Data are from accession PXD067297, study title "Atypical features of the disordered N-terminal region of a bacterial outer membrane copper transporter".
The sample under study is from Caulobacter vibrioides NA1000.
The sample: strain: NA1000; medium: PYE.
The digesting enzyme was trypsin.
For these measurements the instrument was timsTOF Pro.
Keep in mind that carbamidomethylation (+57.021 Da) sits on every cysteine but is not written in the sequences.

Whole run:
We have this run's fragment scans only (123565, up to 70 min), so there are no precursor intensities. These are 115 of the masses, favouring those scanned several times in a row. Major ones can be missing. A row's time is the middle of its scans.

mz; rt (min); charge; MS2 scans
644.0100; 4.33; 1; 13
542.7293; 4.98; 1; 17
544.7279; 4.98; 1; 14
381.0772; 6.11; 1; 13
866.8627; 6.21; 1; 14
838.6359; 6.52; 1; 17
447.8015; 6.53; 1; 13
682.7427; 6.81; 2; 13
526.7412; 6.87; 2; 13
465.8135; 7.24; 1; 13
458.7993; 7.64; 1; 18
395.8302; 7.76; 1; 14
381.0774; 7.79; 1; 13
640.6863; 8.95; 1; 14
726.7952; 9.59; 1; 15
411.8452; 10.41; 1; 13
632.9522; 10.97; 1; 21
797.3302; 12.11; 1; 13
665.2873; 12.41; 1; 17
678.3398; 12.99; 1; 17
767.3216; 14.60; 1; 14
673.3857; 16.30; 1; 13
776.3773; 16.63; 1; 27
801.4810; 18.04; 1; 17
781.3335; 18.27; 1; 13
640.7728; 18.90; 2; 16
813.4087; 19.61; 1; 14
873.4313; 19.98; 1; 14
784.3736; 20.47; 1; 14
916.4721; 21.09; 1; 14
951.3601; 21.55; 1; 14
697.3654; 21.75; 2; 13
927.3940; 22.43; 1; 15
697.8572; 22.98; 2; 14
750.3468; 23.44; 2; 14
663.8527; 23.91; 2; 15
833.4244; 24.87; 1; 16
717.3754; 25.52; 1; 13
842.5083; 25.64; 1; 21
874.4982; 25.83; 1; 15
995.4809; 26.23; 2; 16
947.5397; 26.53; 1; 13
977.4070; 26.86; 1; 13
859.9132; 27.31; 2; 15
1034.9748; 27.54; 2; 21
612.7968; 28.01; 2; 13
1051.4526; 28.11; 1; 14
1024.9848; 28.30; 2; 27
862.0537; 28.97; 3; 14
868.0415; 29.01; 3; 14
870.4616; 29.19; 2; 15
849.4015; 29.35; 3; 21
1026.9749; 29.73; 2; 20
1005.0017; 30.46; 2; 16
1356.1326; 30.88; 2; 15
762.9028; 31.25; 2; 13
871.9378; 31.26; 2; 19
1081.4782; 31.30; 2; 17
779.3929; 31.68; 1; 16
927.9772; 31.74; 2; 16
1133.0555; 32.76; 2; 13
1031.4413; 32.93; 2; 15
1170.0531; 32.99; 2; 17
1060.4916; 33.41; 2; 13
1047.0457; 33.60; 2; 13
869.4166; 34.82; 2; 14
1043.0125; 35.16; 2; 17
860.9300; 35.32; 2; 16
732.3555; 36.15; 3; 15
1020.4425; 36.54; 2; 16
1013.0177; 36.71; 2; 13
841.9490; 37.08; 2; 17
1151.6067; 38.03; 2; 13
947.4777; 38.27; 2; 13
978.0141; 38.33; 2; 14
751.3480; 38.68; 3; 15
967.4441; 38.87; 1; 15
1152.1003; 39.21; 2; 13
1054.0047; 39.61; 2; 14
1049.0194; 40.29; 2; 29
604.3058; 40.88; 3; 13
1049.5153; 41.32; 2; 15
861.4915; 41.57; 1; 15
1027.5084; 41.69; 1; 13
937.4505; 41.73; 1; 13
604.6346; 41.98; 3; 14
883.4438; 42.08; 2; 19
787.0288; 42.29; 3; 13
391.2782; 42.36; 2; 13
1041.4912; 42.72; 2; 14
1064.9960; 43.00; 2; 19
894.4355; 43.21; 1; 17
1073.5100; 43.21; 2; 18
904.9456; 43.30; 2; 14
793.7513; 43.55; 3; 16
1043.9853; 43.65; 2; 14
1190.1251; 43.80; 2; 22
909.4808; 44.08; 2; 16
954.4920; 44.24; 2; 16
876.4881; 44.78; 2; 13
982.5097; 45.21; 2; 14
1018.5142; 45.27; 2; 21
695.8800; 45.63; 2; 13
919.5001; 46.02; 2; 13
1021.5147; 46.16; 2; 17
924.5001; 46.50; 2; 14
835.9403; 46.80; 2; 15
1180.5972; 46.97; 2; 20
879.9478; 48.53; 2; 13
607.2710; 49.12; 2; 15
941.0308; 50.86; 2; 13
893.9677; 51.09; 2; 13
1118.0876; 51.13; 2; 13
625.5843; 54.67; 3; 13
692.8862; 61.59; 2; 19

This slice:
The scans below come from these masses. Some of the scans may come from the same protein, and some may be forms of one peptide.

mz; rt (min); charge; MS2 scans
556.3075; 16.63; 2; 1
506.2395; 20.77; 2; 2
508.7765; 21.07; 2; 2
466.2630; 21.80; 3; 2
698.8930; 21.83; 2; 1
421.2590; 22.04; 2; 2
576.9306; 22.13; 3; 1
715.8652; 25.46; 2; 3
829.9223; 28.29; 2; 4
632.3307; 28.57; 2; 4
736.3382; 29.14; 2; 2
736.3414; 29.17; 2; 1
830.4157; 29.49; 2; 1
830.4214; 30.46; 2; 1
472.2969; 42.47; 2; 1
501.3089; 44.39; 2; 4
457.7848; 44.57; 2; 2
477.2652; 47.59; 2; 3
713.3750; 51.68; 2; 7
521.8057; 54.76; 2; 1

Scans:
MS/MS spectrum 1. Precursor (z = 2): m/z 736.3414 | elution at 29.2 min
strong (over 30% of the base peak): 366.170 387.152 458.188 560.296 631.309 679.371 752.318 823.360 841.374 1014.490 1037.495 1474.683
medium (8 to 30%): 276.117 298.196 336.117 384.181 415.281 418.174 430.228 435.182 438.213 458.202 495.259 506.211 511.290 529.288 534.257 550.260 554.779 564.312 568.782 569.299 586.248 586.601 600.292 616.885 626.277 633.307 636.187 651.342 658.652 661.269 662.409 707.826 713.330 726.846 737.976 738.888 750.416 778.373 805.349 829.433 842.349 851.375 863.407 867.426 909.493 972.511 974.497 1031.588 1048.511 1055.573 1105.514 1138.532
What each peak is: y3 +MGE (336.117); y5 +VV (534.257); y6 +P (631.309); y11 (1014.490); b4 (387.152); b5 +A (458.188); b7 +PA (626.277); b10 +GSA (841.374); b12 +PV (1037.495); b9-18 (752.318); b10-18 (823.360)
Plausible peptides: {"EADAAPAGSAPVVMGE": "90%"}

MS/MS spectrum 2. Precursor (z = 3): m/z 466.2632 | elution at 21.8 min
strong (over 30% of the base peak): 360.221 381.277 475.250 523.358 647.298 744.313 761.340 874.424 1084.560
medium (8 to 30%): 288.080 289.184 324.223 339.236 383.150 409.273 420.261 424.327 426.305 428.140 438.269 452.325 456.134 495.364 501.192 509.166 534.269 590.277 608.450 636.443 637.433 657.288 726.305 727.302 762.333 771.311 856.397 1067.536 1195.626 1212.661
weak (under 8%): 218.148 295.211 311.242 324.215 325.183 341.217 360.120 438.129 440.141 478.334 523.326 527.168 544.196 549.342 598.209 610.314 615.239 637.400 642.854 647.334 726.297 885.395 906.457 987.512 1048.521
What each peak is: y2 +AK (218.148); y3 +A (289.184); y4 +A (360.221); y5 +D (475.250); y6 +D (590.277); y7 +G (647.298); y8 +N (761.340); y9 +L (874.424); y10 +I (987.512); y11 +P (1084.560); y12 +K (1212.661); b5 (523.358); b6 +L (636.443); y8-17 (744.313); y11-17 (1067.536); y11-17^2 (534.269); y12-17 (1195.626); b3-18 (295.211); a5 (495.364); a6 (608.450); internal GDD (288.080); internal KPI (339.236); internal ILN (341.217); internal PILN (438.269); internal KPIL (452.325); internal PILNGD (610.314)
Plausible peptides: {"LAKPILNGDDAAAK": "99%"}

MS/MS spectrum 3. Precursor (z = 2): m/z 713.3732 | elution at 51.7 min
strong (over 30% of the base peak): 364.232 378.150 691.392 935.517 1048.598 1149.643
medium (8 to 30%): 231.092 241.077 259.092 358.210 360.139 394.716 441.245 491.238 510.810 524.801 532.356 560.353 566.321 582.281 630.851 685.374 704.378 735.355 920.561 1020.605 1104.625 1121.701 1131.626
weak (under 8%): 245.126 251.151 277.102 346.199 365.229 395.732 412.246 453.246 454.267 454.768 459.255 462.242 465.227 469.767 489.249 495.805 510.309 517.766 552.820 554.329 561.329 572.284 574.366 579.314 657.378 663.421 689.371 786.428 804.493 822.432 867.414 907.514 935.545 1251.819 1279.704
What each peak is: y2 +EE (277.102); y3 +T (378.150); y4 +I (491.238); y6 +PF (735.355); b3 +LLH (364.232); b5 +PV (560.353); b6 +M (691.392); b6^2 (346.199); b8 +PF (935.517); b9 +I (1048.598); b9^2 (524.801); b10 +T (1149.643); y2-18 (259.092); y3-18 (360.139); b8-18^2 (459.255); b10-18 (1131.626); b10-18^2 (566.321); a5 (532.356); a8 (907.514); a9 (1020.605); internal PF (245.126); internal LH (251.151); internal PFI (358.210); internal HPVM (465.227); internal MPFI (489.249); internal PVMPF (572.284); internal PVMPFI (685.374)
Plausible peptides: {"LLHPVMPFITEE": "99%"}

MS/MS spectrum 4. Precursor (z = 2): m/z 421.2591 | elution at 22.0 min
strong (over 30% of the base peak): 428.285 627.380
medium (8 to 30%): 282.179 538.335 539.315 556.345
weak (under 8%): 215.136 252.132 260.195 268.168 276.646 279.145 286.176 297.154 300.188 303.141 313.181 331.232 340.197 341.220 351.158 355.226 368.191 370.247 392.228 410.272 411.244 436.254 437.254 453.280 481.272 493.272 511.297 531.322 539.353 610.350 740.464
What each peak is: y2 +LK (260.195); y3 +A (331.232); y4 +P (428.285); y5 +Q (556.345); y6 +A (627.380); y7 +L (740.464); b2 +TL (215.136); b3 +A (286.176); y4-18 (410.272); y5-17 (539.315); y6-17 (610.350); b3-18 (268.168); b5-18 (493.272); internal PAL (282.179); internal AQP (297.154); internal AQPA (368.191)
Plausible peptides: {"TLAQPALK": "99%"}

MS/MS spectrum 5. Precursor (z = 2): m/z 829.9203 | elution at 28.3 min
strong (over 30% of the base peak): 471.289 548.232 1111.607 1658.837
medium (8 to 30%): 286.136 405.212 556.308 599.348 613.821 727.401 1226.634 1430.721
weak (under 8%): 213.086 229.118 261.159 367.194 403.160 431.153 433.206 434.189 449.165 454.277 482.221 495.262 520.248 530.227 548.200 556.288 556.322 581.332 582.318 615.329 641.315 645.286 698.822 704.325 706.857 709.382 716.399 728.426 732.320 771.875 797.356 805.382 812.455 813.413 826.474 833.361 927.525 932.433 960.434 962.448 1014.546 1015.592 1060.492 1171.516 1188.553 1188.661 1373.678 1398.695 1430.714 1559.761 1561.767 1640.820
What each peak is: y2 +NK (261.159); y4 +PI (471.289); y5 +Q (599.348); y6 +Q (727.401); y7 +V (826.474); y8 +T (927.525); y9 +S (1014.546); y10 +P (1111.607); y10^2 (556.308); y11 +D (1226.634); y11^2 (613.821); y13 +GF (1430.721); y14 +E (1559.761); b2 +VE (229.118); b3 +G (286.136); b4 +F (433.206); b5 +D (548.232); b6 +P (645.286); b7 +S (732.320); b8 +T (833.361); b9 +V (932.433); b10 +Q (1060.492); b11 +Q (1188.553); b13 +PI (1398.695); y5-17 (582.318); y13-18^2 (706.857); y14-17^2 (771.875); b5-18 (530.227); b11-17 (1171.516); a4 (405.212); a7 (704.325); parent (1658.837); internal DP (213.086); internal EGFD (449.165)
Plausible peptides: {"VEGFDPSTVQQPINK": "99%"}

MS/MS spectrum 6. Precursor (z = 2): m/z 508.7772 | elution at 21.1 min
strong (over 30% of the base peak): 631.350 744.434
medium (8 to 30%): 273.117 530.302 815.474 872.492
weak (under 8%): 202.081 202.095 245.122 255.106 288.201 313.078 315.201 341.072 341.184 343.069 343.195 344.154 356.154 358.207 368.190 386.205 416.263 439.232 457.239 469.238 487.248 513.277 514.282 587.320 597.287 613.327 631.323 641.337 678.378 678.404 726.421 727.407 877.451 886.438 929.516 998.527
What each peak is: y2 +LR (288.201); y3 +Q (416.263); y4 +N (530.302); y5 +T (631.350); y6 +I (744.434); y7 +A (815.474); y8 +G (872.492); y9 +G (929.516); b3 +SGG (202.081); b4 +A (273.117); b5 +I (386.205); b6 +T (487.248); y4-17 (513.277); y6-18 (726.421); y6-17 (727.407); b4-18 (255.106); b5-18 (368.190); b6-18 (469.238); a4 (245.122); a5 (358.207); internal GAIT (343.195); internal TNQ (344.154); internal ITNQ (457.239)
Plausible peptides: {"SGGAITNQLR": "99%"}

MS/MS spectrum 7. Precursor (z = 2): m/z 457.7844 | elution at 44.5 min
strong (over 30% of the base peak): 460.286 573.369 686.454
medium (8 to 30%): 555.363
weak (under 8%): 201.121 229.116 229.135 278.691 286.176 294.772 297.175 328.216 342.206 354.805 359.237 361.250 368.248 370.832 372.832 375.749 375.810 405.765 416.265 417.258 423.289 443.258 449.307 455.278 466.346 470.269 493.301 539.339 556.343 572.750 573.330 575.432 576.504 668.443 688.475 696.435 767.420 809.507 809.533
What each peak is: y3 +LAR (359.237); y4 +T (460.286); y5 +L (573.369); y6 +L (686.454); b2 +DL (229.116); b3 +L (342.206); b4 +L (455.278); b5 +T (556.343); y4-17 (443.258); y5-18 (555.363); y6-18 (668.443); a2 (201.121); internal TLA (286.176)
Plausible peptides: {"DLLLTLAR": "99%"}

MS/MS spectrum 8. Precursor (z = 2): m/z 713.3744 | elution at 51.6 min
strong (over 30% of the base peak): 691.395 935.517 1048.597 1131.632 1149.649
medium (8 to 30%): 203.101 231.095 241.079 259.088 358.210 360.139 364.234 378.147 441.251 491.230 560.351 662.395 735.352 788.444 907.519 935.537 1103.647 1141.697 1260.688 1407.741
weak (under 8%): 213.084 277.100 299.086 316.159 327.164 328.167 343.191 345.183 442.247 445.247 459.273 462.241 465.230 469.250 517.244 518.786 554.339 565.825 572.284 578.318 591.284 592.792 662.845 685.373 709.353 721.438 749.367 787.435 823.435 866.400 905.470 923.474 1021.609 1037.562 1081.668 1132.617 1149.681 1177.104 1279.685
Same precursor as scan 3 and at about the same time. The peaks in common include scan 3's b6, b8, b9, b10, y2, y3, y4 and y6.
What each peak is: y2 +EE (277.100); y3 +T (378.147); y4 +I (491.230); y6 +PF (735.352); y7 +M (866.400); b3 +LLH (364.234); b5 +PV (560.351); b6 +M (691.395); b7 +P (788.444); b8 +F (935.517); b9 +I (1048.597); b10 +T (1149.649); y2-18 (259.088); y3-18 (360.139); y10-18^2 (591.284); b10-18 (1131.632); b11-18 (1260.688); a8 (907.519); internal TE-28 (203.101); internal TE-18 (213.084); internal TE (231.095); internal PVM (328.167); internal PFI (358.210); internal PVMPF (572.284); internal PVMPFI (685.373)
Plausible peptides: {"LLHPVMPFITEE": "99%"}

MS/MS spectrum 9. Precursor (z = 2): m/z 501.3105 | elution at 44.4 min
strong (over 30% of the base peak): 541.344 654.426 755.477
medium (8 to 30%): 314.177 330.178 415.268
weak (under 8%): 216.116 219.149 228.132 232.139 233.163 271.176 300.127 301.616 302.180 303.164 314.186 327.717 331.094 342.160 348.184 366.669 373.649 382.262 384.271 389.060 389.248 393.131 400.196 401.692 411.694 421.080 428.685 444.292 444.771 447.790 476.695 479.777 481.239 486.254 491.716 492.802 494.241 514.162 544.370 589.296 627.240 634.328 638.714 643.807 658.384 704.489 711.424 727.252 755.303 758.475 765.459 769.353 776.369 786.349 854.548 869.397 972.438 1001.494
What each peak is: y2 +GR (232.139); y4 +IV (444.292); y5 +P (541.344); y5^2 (271.176); y6 +L (654.426); y6^2 (327.717); y7 +T (755.477); y8 +V (854.548); y3-17 (314.186); b3-18 (330.178); a2 (219.149); parent-17^2 (492.802)
Plausible peptides: {"FVTLPIVGR": "99%"}

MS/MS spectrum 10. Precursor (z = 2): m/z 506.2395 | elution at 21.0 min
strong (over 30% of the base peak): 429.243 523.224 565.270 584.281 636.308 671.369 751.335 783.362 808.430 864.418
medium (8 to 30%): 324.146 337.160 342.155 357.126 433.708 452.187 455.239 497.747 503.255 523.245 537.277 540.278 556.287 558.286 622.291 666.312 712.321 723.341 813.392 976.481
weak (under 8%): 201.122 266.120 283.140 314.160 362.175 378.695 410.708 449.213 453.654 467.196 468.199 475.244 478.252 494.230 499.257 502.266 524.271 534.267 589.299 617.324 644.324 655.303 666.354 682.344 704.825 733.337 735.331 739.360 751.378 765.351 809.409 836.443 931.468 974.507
What each peak is: y6 (655.303); y7 +G (712.321); y8 +A (783.362); b5 (494.230); b6 +A (565.270); b6^2 (283.140); b7 +G (622.291); b8 +E (751.335); b9 +I (864.418); y8-18 (765.351); a2 (201.122); a6 (537.277); a8 (723.341); internal AGHA (337.160)
Plausible peptides: {"DIAGHAGEIE": "99%"}

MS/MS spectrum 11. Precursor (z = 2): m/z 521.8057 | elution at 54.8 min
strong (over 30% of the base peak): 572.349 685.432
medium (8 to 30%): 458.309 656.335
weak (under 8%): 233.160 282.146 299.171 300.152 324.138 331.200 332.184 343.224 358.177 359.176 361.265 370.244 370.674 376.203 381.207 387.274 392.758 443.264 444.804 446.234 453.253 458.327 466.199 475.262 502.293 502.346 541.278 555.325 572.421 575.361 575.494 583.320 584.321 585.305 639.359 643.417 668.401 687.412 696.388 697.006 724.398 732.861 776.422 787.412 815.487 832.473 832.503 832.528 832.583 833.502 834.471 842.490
What each peak is: y3 +LVR (387.274); y4 +A (458.309); y5 +N (572.349); y6 +I (685.432); y6^2 (343.224); y7 +F (832.503); b3 +(pyro)-QVF (358.177); b5 +IN (585.305); b6 +A (656.335); y3-17 (370.244); y5-17 (555.325); y6-17 (668.401); y7-17 (815.487); b4-18 (453.253); internal INA (299.171)
Plausible peptides: {"(pyro)-QVFINALVR": "99%"}

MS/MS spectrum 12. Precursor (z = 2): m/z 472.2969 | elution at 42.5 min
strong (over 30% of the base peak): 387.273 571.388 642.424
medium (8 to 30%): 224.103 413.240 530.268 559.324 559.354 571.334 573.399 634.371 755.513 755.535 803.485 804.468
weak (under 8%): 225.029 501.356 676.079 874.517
What each peak is: y3 +LVR (387.273); y5 +AL (571.388); y6 +A (642.424); y7 +L (755.513)
Plausible peptides: {"STLAALLVR": "99%"}

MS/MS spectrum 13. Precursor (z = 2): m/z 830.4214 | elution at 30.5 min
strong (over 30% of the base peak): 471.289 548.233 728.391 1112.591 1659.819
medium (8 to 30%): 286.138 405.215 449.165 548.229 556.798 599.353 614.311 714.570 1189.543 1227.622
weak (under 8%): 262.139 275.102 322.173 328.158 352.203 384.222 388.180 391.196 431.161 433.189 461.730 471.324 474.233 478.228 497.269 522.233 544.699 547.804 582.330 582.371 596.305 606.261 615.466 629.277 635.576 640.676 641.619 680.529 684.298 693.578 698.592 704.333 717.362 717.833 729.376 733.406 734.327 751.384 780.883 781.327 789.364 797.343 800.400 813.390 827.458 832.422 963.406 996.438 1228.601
Relative to scan 5, the neutral mass is about 1.00 Da heavier. Shared peaks include that scan's b3, b5, y4 and y5. Shifted by that mass, divided by the ion's charge: that scan's b11 to 1189.543, y6 to 728.391, y7 to 827.458, y10 to 1112.591, y10^2 to 556.798.
What each peak is: y4 (471.289); y5 +Q (599.353); y6 +Q(deam) (728.391); y7 +V (827.458); y10 +PST (1112.591); y10^2 (556.798); y11 +D (1227.622); y11^2 (614.311); y14^2 +EGF (780.883); b3 +VEG (286.138); b5 +FD (548.233); b11 (1189.543); y5-17 (582.330); parent (1659.819); internal EGFD (449.165)
Plausible peptides: {"VEGFDPSTVQ(deam)QPINK": "85%"}

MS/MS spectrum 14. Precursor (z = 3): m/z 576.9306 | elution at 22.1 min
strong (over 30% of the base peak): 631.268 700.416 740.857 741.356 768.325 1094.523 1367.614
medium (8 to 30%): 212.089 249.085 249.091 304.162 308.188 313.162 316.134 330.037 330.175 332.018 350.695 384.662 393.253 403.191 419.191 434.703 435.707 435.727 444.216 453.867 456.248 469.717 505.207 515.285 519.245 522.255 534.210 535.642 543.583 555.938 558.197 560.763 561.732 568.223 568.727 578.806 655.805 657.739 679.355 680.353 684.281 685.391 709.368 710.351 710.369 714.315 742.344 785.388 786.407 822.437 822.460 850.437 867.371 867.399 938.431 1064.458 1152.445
What each peak is: y2 +ER (304.162); y4 +DD (534.210); y5 +P (631.268); y5^2 (316.134); y6 +H (768.325); y6^2 (384.662); y7 +V (867.399); y8 +A (938.431); y8^2 (469.717); y9^2 +V (519.245); y10 +G (1094.523); y13 +GDT (1367.614); y14^2 +L (740.857); b2 +TM(ox) (249.091); b4 +LG (419.191); b13^2 (655.805); y14^2 M+1 (741.356)
Plausible peptides: {"TM(ox)LGDTGVAVHPDDER": "99%"}

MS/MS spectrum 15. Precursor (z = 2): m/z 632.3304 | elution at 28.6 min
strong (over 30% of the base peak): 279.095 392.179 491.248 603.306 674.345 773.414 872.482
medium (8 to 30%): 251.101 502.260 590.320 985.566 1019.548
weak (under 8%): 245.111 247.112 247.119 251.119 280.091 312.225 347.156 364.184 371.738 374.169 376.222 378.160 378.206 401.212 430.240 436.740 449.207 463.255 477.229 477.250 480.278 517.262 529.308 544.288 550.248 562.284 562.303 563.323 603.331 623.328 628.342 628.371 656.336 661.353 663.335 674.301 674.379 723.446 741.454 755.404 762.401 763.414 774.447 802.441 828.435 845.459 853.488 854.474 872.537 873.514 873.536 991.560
What each peak is: y2 +PE (245.111); y3 +R (401.212); y4 +T (502.260); y5 +T (603.306); y6 +A (674.345); y7 +V (773.414); y8 +V (872.482); y8^2 (436.740); y9 +I (985.566); b2 +DY (279.095); b3 +I (392.179); b4 +V (491.248); b5 +V (590.320); b6 +A (661.353); b7 +T (762.401); b9 +TR (1019.548); y6-18 (656.336); y7-18 (755.404); y7-18^2 (378.206); y8-18 (854.474); b3-18 (374.169); a2 (251.101); a3 (364.184); a4 (463.255); a9 (991.560); parent-18^2 (623.328); internal IVV (312.225); internal YIV (376.222); internal ATTR (430.240)
Plausible peptides: {"DYIVVATTRPE": "99%"}

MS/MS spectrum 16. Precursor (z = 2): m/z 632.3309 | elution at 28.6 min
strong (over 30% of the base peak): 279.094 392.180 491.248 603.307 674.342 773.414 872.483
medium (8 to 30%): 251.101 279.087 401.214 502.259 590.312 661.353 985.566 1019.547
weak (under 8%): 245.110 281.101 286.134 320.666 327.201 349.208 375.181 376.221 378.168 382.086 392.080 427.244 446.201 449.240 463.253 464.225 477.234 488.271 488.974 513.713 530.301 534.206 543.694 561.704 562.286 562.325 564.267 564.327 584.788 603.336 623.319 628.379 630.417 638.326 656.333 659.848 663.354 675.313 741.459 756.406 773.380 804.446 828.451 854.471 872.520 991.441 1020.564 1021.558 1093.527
The same precursor as scan 15 and at about the same time. Shared peaks include scan 15's y2, y3, y4, y5, y6, y7, y8 and y9.
What each peak is: y2 +PE (245.110); y3 +R (401.214); y4 +T (502.259); y5 +T (603.307); y6 +A (674.342); y7 +V (773.414); y8 +V (872.483); y9 +I (985.566); b2 +DY (279.094); b3 +I (392.180); b4 +V (491.248); b5 +V (590.312); b6 +A (661.353); b9 +TTR (1019.547); y6-18 (656.333); y8-18 (854.471); a2 (251.101); a4 (463.253); a5 (562.325); parent-18^2 (623.319); internal YIV (376.221)
Plausible peptides: {"DYIVVATTRPE": "99%"}

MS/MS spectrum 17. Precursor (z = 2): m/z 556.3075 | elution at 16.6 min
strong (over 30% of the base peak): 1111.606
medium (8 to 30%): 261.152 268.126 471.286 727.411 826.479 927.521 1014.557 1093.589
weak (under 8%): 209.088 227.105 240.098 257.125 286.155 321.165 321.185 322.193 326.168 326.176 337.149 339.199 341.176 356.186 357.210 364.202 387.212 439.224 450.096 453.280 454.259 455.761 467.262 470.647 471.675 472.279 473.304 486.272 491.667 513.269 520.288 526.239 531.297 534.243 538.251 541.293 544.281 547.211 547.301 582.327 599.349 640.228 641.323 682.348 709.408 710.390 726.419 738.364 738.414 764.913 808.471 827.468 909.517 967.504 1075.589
Relative to scan 5, the neutral mass is about 547.23 Da lighter. Recurring here: that scan's y2, y4, y5, y6, y7, y8 and y9. Shifted by that mass: that scan's b10 to 513.269 (b5 here), b11 to 641.323 (b6 here).
What each peak is: y2 +NK (261.152); y4 +PI (471.286); y5 +Q (599.349); y6 +Q (727.411); y6^2 (364.202); y7 +V (826.479); y8 +T (927.521); y9 +S (1014.557); b5 (513.269); b6 +Q (641.323); b7 +P (738.364); y3-17 (357.210); y4-18 (453.280); y4-17 (454.259); y5-17 (582.327); y6-17 (710.390); y8-18 (909.517); y8-17^2 (455.761); b3-18 (268.126); parent-18^2 (547.301); parent (1111.606); internal QQ (257.125); internal QPI (339.199); internal QQPI (467.262)
Plausible peptides: {"PSTVQQPINK": "99%"}

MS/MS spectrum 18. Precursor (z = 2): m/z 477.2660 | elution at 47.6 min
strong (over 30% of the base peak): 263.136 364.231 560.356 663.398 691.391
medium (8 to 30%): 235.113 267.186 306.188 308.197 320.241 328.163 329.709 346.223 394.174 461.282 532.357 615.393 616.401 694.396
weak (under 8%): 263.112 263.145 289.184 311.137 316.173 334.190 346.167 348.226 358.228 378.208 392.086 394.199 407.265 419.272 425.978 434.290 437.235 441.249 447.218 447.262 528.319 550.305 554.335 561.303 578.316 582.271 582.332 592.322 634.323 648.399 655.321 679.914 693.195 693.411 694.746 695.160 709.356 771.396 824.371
Relative to scan 3, this peptide measures about 472.21 Da lighter. Shared peaks include that scan's b3, b5 and b6. Moved by the same mass: scan 3's y6 to 263.136 (y2 here).
What each peak is: y2 +PF (263.136); y3 +M (394.174); b3 +LLH (364.231); b4 +P (461.282); b5 +V (560.356); b6 +M (691.391); b3-18 (346.223); a5 (532.357); a6 (663.398); internal PVM (328.163)
Plausible peptides: {"LLHPVMPF": "85%"}

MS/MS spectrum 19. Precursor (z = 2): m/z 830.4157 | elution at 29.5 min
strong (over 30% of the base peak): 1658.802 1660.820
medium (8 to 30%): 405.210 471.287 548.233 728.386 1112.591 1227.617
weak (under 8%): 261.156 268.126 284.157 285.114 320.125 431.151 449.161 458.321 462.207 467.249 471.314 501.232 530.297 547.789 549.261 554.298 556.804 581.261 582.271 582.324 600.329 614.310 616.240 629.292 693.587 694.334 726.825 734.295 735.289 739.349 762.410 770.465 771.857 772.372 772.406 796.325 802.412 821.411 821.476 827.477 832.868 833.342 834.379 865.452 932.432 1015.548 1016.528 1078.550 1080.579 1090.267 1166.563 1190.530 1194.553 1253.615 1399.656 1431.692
Same precursor as scan 13. A modification may sit on another residue here, which would move the fragments between the two sites. The peaks in common include scan 13's b5, y4, y6, y7, y10, y10^2, y11 and y11^2.
What each peak is: y2 +NK (261.156); y4 +PI (471.287); y5 +Q(deam) (600.329); y6 +Q (728.386); y7 +V (827.477); y9 +ST (1015.548); y10 +P (1112.591); y10^2 (556.804); y11 +D (1227.617); y11^2 (614.310); y13 +GF (1431.692); b5 (548.233); b9 (932.432); b13 (1399.656); y10-18^2 (547.789); y14-17^2 (772.372); b3-18 (268.126); parent-18^2 (821.411); internal GFD (320.125)
Plausible peptides: {"VEGFDPSTVQQ(deam)PINK": "80%", "VEGFDPSTVQ(deam)QPINK": "15%"}
Positional isomers that this scan does not fully resolve.

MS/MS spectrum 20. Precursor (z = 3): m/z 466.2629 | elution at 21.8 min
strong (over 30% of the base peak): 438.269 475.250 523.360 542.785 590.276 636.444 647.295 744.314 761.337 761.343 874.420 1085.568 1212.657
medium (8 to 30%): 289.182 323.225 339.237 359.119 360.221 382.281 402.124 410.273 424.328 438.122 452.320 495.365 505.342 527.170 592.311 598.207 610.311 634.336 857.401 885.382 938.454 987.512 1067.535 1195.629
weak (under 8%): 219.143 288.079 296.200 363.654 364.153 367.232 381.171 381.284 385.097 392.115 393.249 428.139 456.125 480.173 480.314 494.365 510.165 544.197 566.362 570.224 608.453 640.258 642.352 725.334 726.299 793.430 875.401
The same precursor as scan 2 and at about the same time. Shared peaks include scan 2's y4, y5, y6, y7, y8, y9, y10 and y12.
What each peak is: y3 +AAK (289.182); y4 +A (360.221); y5 +D (475.250); y6 +D (590.276); y7 +G (647.295); y8 +N (761.343); y8^2 (381.171); y9 +L (874.420); y10 +I (987.512); y11^2 +P (542.785); y12 +K (1212.657); y13^2 +A (642.352); b4 (410.273); b5 +I (523.360); b6 +L (636.444); y8-17 (744.314); y9-17 (857.401); y11-17 (1067.535); y12-17 (1195.629); b3-17 (296.200); b4-17 (393.249); b5-18 (505.342); b7-17^2 (367.232); a4 (382.281); a5 (495.365); internal GDD (288.079); internal KPI (339.237); internal GDDA (359.119); internal NGDD (402.124); internal PILN (438.269); internal KPIL (452.320)
Plausible peptides: {"LAKPILNGDDAAAK": "99%"}

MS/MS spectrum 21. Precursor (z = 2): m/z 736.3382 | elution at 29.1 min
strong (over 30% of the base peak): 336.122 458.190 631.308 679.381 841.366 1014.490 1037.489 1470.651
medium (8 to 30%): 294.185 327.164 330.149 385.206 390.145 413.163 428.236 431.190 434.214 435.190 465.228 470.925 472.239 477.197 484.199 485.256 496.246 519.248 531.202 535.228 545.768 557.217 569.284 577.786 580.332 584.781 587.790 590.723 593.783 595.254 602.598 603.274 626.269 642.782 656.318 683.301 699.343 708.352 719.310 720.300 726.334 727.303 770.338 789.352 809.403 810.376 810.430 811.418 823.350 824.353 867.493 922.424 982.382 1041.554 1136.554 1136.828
Same precursor as scan 1 and at about the same time. Recurring here: scan 1's b5, b7, b10, b12, y3, y6 and y11.
What each peak is: y3 +MGE (336.122); y4 +V (435.190); y6 +PV (631.308); y11 (1014.490); b5 (458.190); b7 +PA (626.269); b8 +G (683.301); b9 +S (770.338); b10 +A (841.366); b12 +PV (1037.489); b13 +V (1136.554); b10-18 (823.350)
Plausible peptides: {"EADAAPAGSAPVVMGE": "90%"}

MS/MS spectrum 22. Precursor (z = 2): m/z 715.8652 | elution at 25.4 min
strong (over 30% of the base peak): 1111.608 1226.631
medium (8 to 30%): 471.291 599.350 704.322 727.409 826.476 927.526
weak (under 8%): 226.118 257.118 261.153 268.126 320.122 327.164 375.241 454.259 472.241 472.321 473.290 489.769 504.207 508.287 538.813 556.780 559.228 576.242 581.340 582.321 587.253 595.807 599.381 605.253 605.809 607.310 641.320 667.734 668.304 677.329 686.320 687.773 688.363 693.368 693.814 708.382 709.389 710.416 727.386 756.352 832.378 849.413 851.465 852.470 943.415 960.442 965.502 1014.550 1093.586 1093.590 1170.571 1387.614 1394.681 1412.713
Against scan 5, the neutral mass is about 228.11 Da lighter. Shared peaks include that scan's y4, y5, y6, y7, y8, y9, y10 and y11. Shifted by that mass: scan 5's b5 to 320.122 (b3 here), b7 to 504.207 (b5 here), b8 to 605.253 (b6 here), b9 to 704.322 (b7 here), b10 to 832.378 (b8 here).
What each peak is: y2 +NK (261.153); y4 +PI (471.291); y5 +Q (599.350); y6 +Q (727.409); y7 +V (826.476); y8 +T (927.526); y9 +S (1014.550); y10 +P (1111.608); y11 +D (1226.631); b3 +GFD (320.122); b5 +PS (504.207); b6 +T (605.253); b7 +V (704.322); b8 +Q (832.378); b9 +Q (960.442); b11 +PI (1170.571); y4-17 (454.259); y5-17 (582.321); y10-18 (1093.590); b6-18 (587.253); b7-18 (686.320); b9-17 (943.415); internal QP (226.118); internal PSTVQQ (641.320)
Plausible peptides: {"GFDPSTVQQPINK": "99%"}

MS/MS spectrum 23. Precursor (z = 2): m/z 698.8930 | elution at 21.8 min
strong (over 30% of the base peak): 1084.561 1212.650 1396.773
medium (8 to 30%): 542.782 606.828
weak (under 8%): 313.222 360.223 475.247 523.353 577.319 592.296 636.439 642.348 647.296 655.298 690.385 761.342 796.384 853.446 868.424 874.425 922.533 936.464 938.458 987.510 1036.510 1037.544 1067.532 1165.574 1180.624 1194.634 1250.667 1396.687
Same neutral mass as scan 2, at another charge and at about the same time. The peaks in common include scan 2's y4, y5, y7, y8, y9, y10, y11 and y12.
What each peak is: y4 (360.223); y5 +D (475.247); y7 +GD (647.296); y8 +N (761.342); y9 +L (874.425); y10 +I (987.510); y11 +P (1084.561); y11^2 (542.782); y12 +K (1212.650); y12^2 (606.828); y13^2 +A (642.348); b3 +LAK (313.222); b5 +PI (523.353); b6 +L (636.439); b9 +NGD (922.533); b10 +D (1037.544); b13 +AAA (1250.667); y11-17 (1067.532); y12-18 (1194.634); parent-17^2 (690.385); parent (1396.773)
Plausible peptides: {"LAKPILNGDDAAAK": "99%"}

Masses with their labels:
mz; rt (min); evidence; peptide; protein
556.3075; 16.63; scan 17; PSTVQQPINK; valS
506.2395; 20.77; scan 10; DIAGHAGEIE; valS
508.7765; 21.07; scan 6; SGGAITNQLR; valS
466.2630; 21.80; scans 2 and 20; LAKPILNGDDAAAK; valS
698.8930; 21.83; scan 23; LAKPILNGDDAAAK; valS
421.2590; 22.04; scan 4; TLAQPALK; valS
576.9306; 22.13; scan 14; TM(ox)LGDTGVAVHPDDER; valS
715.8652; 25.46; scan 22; GFDPSTVQQPINK; valS
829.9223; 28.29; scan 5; VEGFDPSTVQQPINK; valS
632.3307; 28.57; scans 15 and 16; DYIVVATTRPE; valS
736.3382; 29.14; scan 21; EADAAPAGSAPVVMGE; valS
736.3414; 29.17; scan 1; EADAAPAGSAPVVMGE; valS
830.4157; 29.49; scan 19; VEGFDPSTVQQ(deam)PINK (site uncertain); valS
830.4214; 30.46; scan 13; VEGFDPSTVQ(deam)QPINK; valS
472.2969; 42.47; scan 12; STLAALLVR; Nucleoside/nucleotide kinase (A0A0H3CC04)
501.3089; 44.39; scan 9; FVTLPIVGR; valS
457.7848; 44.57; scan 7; DLLLTLAR; valS
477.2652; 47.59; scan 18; LLHPVMPF; valS
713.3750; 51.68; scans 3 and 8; LLHPVMPFITEE; valS
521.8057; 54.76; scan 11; (pyro)-QVFINALVR; valS

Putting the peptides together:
- Scans 1, 2, 3, 4, 5, 6, 7, 8, 9, 10, 11, 13, 14, 15, 16, 17, 18, 19, 20, 21, 22 and 23: 15 peptides of Valine--tRNA ligase (valS, Q9A8N3). These scans cover residues 122-131, 230-256, 264-272, 386-393, 534-542, 617-631, 675-688, 705-716, 798-805, 811-826 and 849-858 of its 906 residues.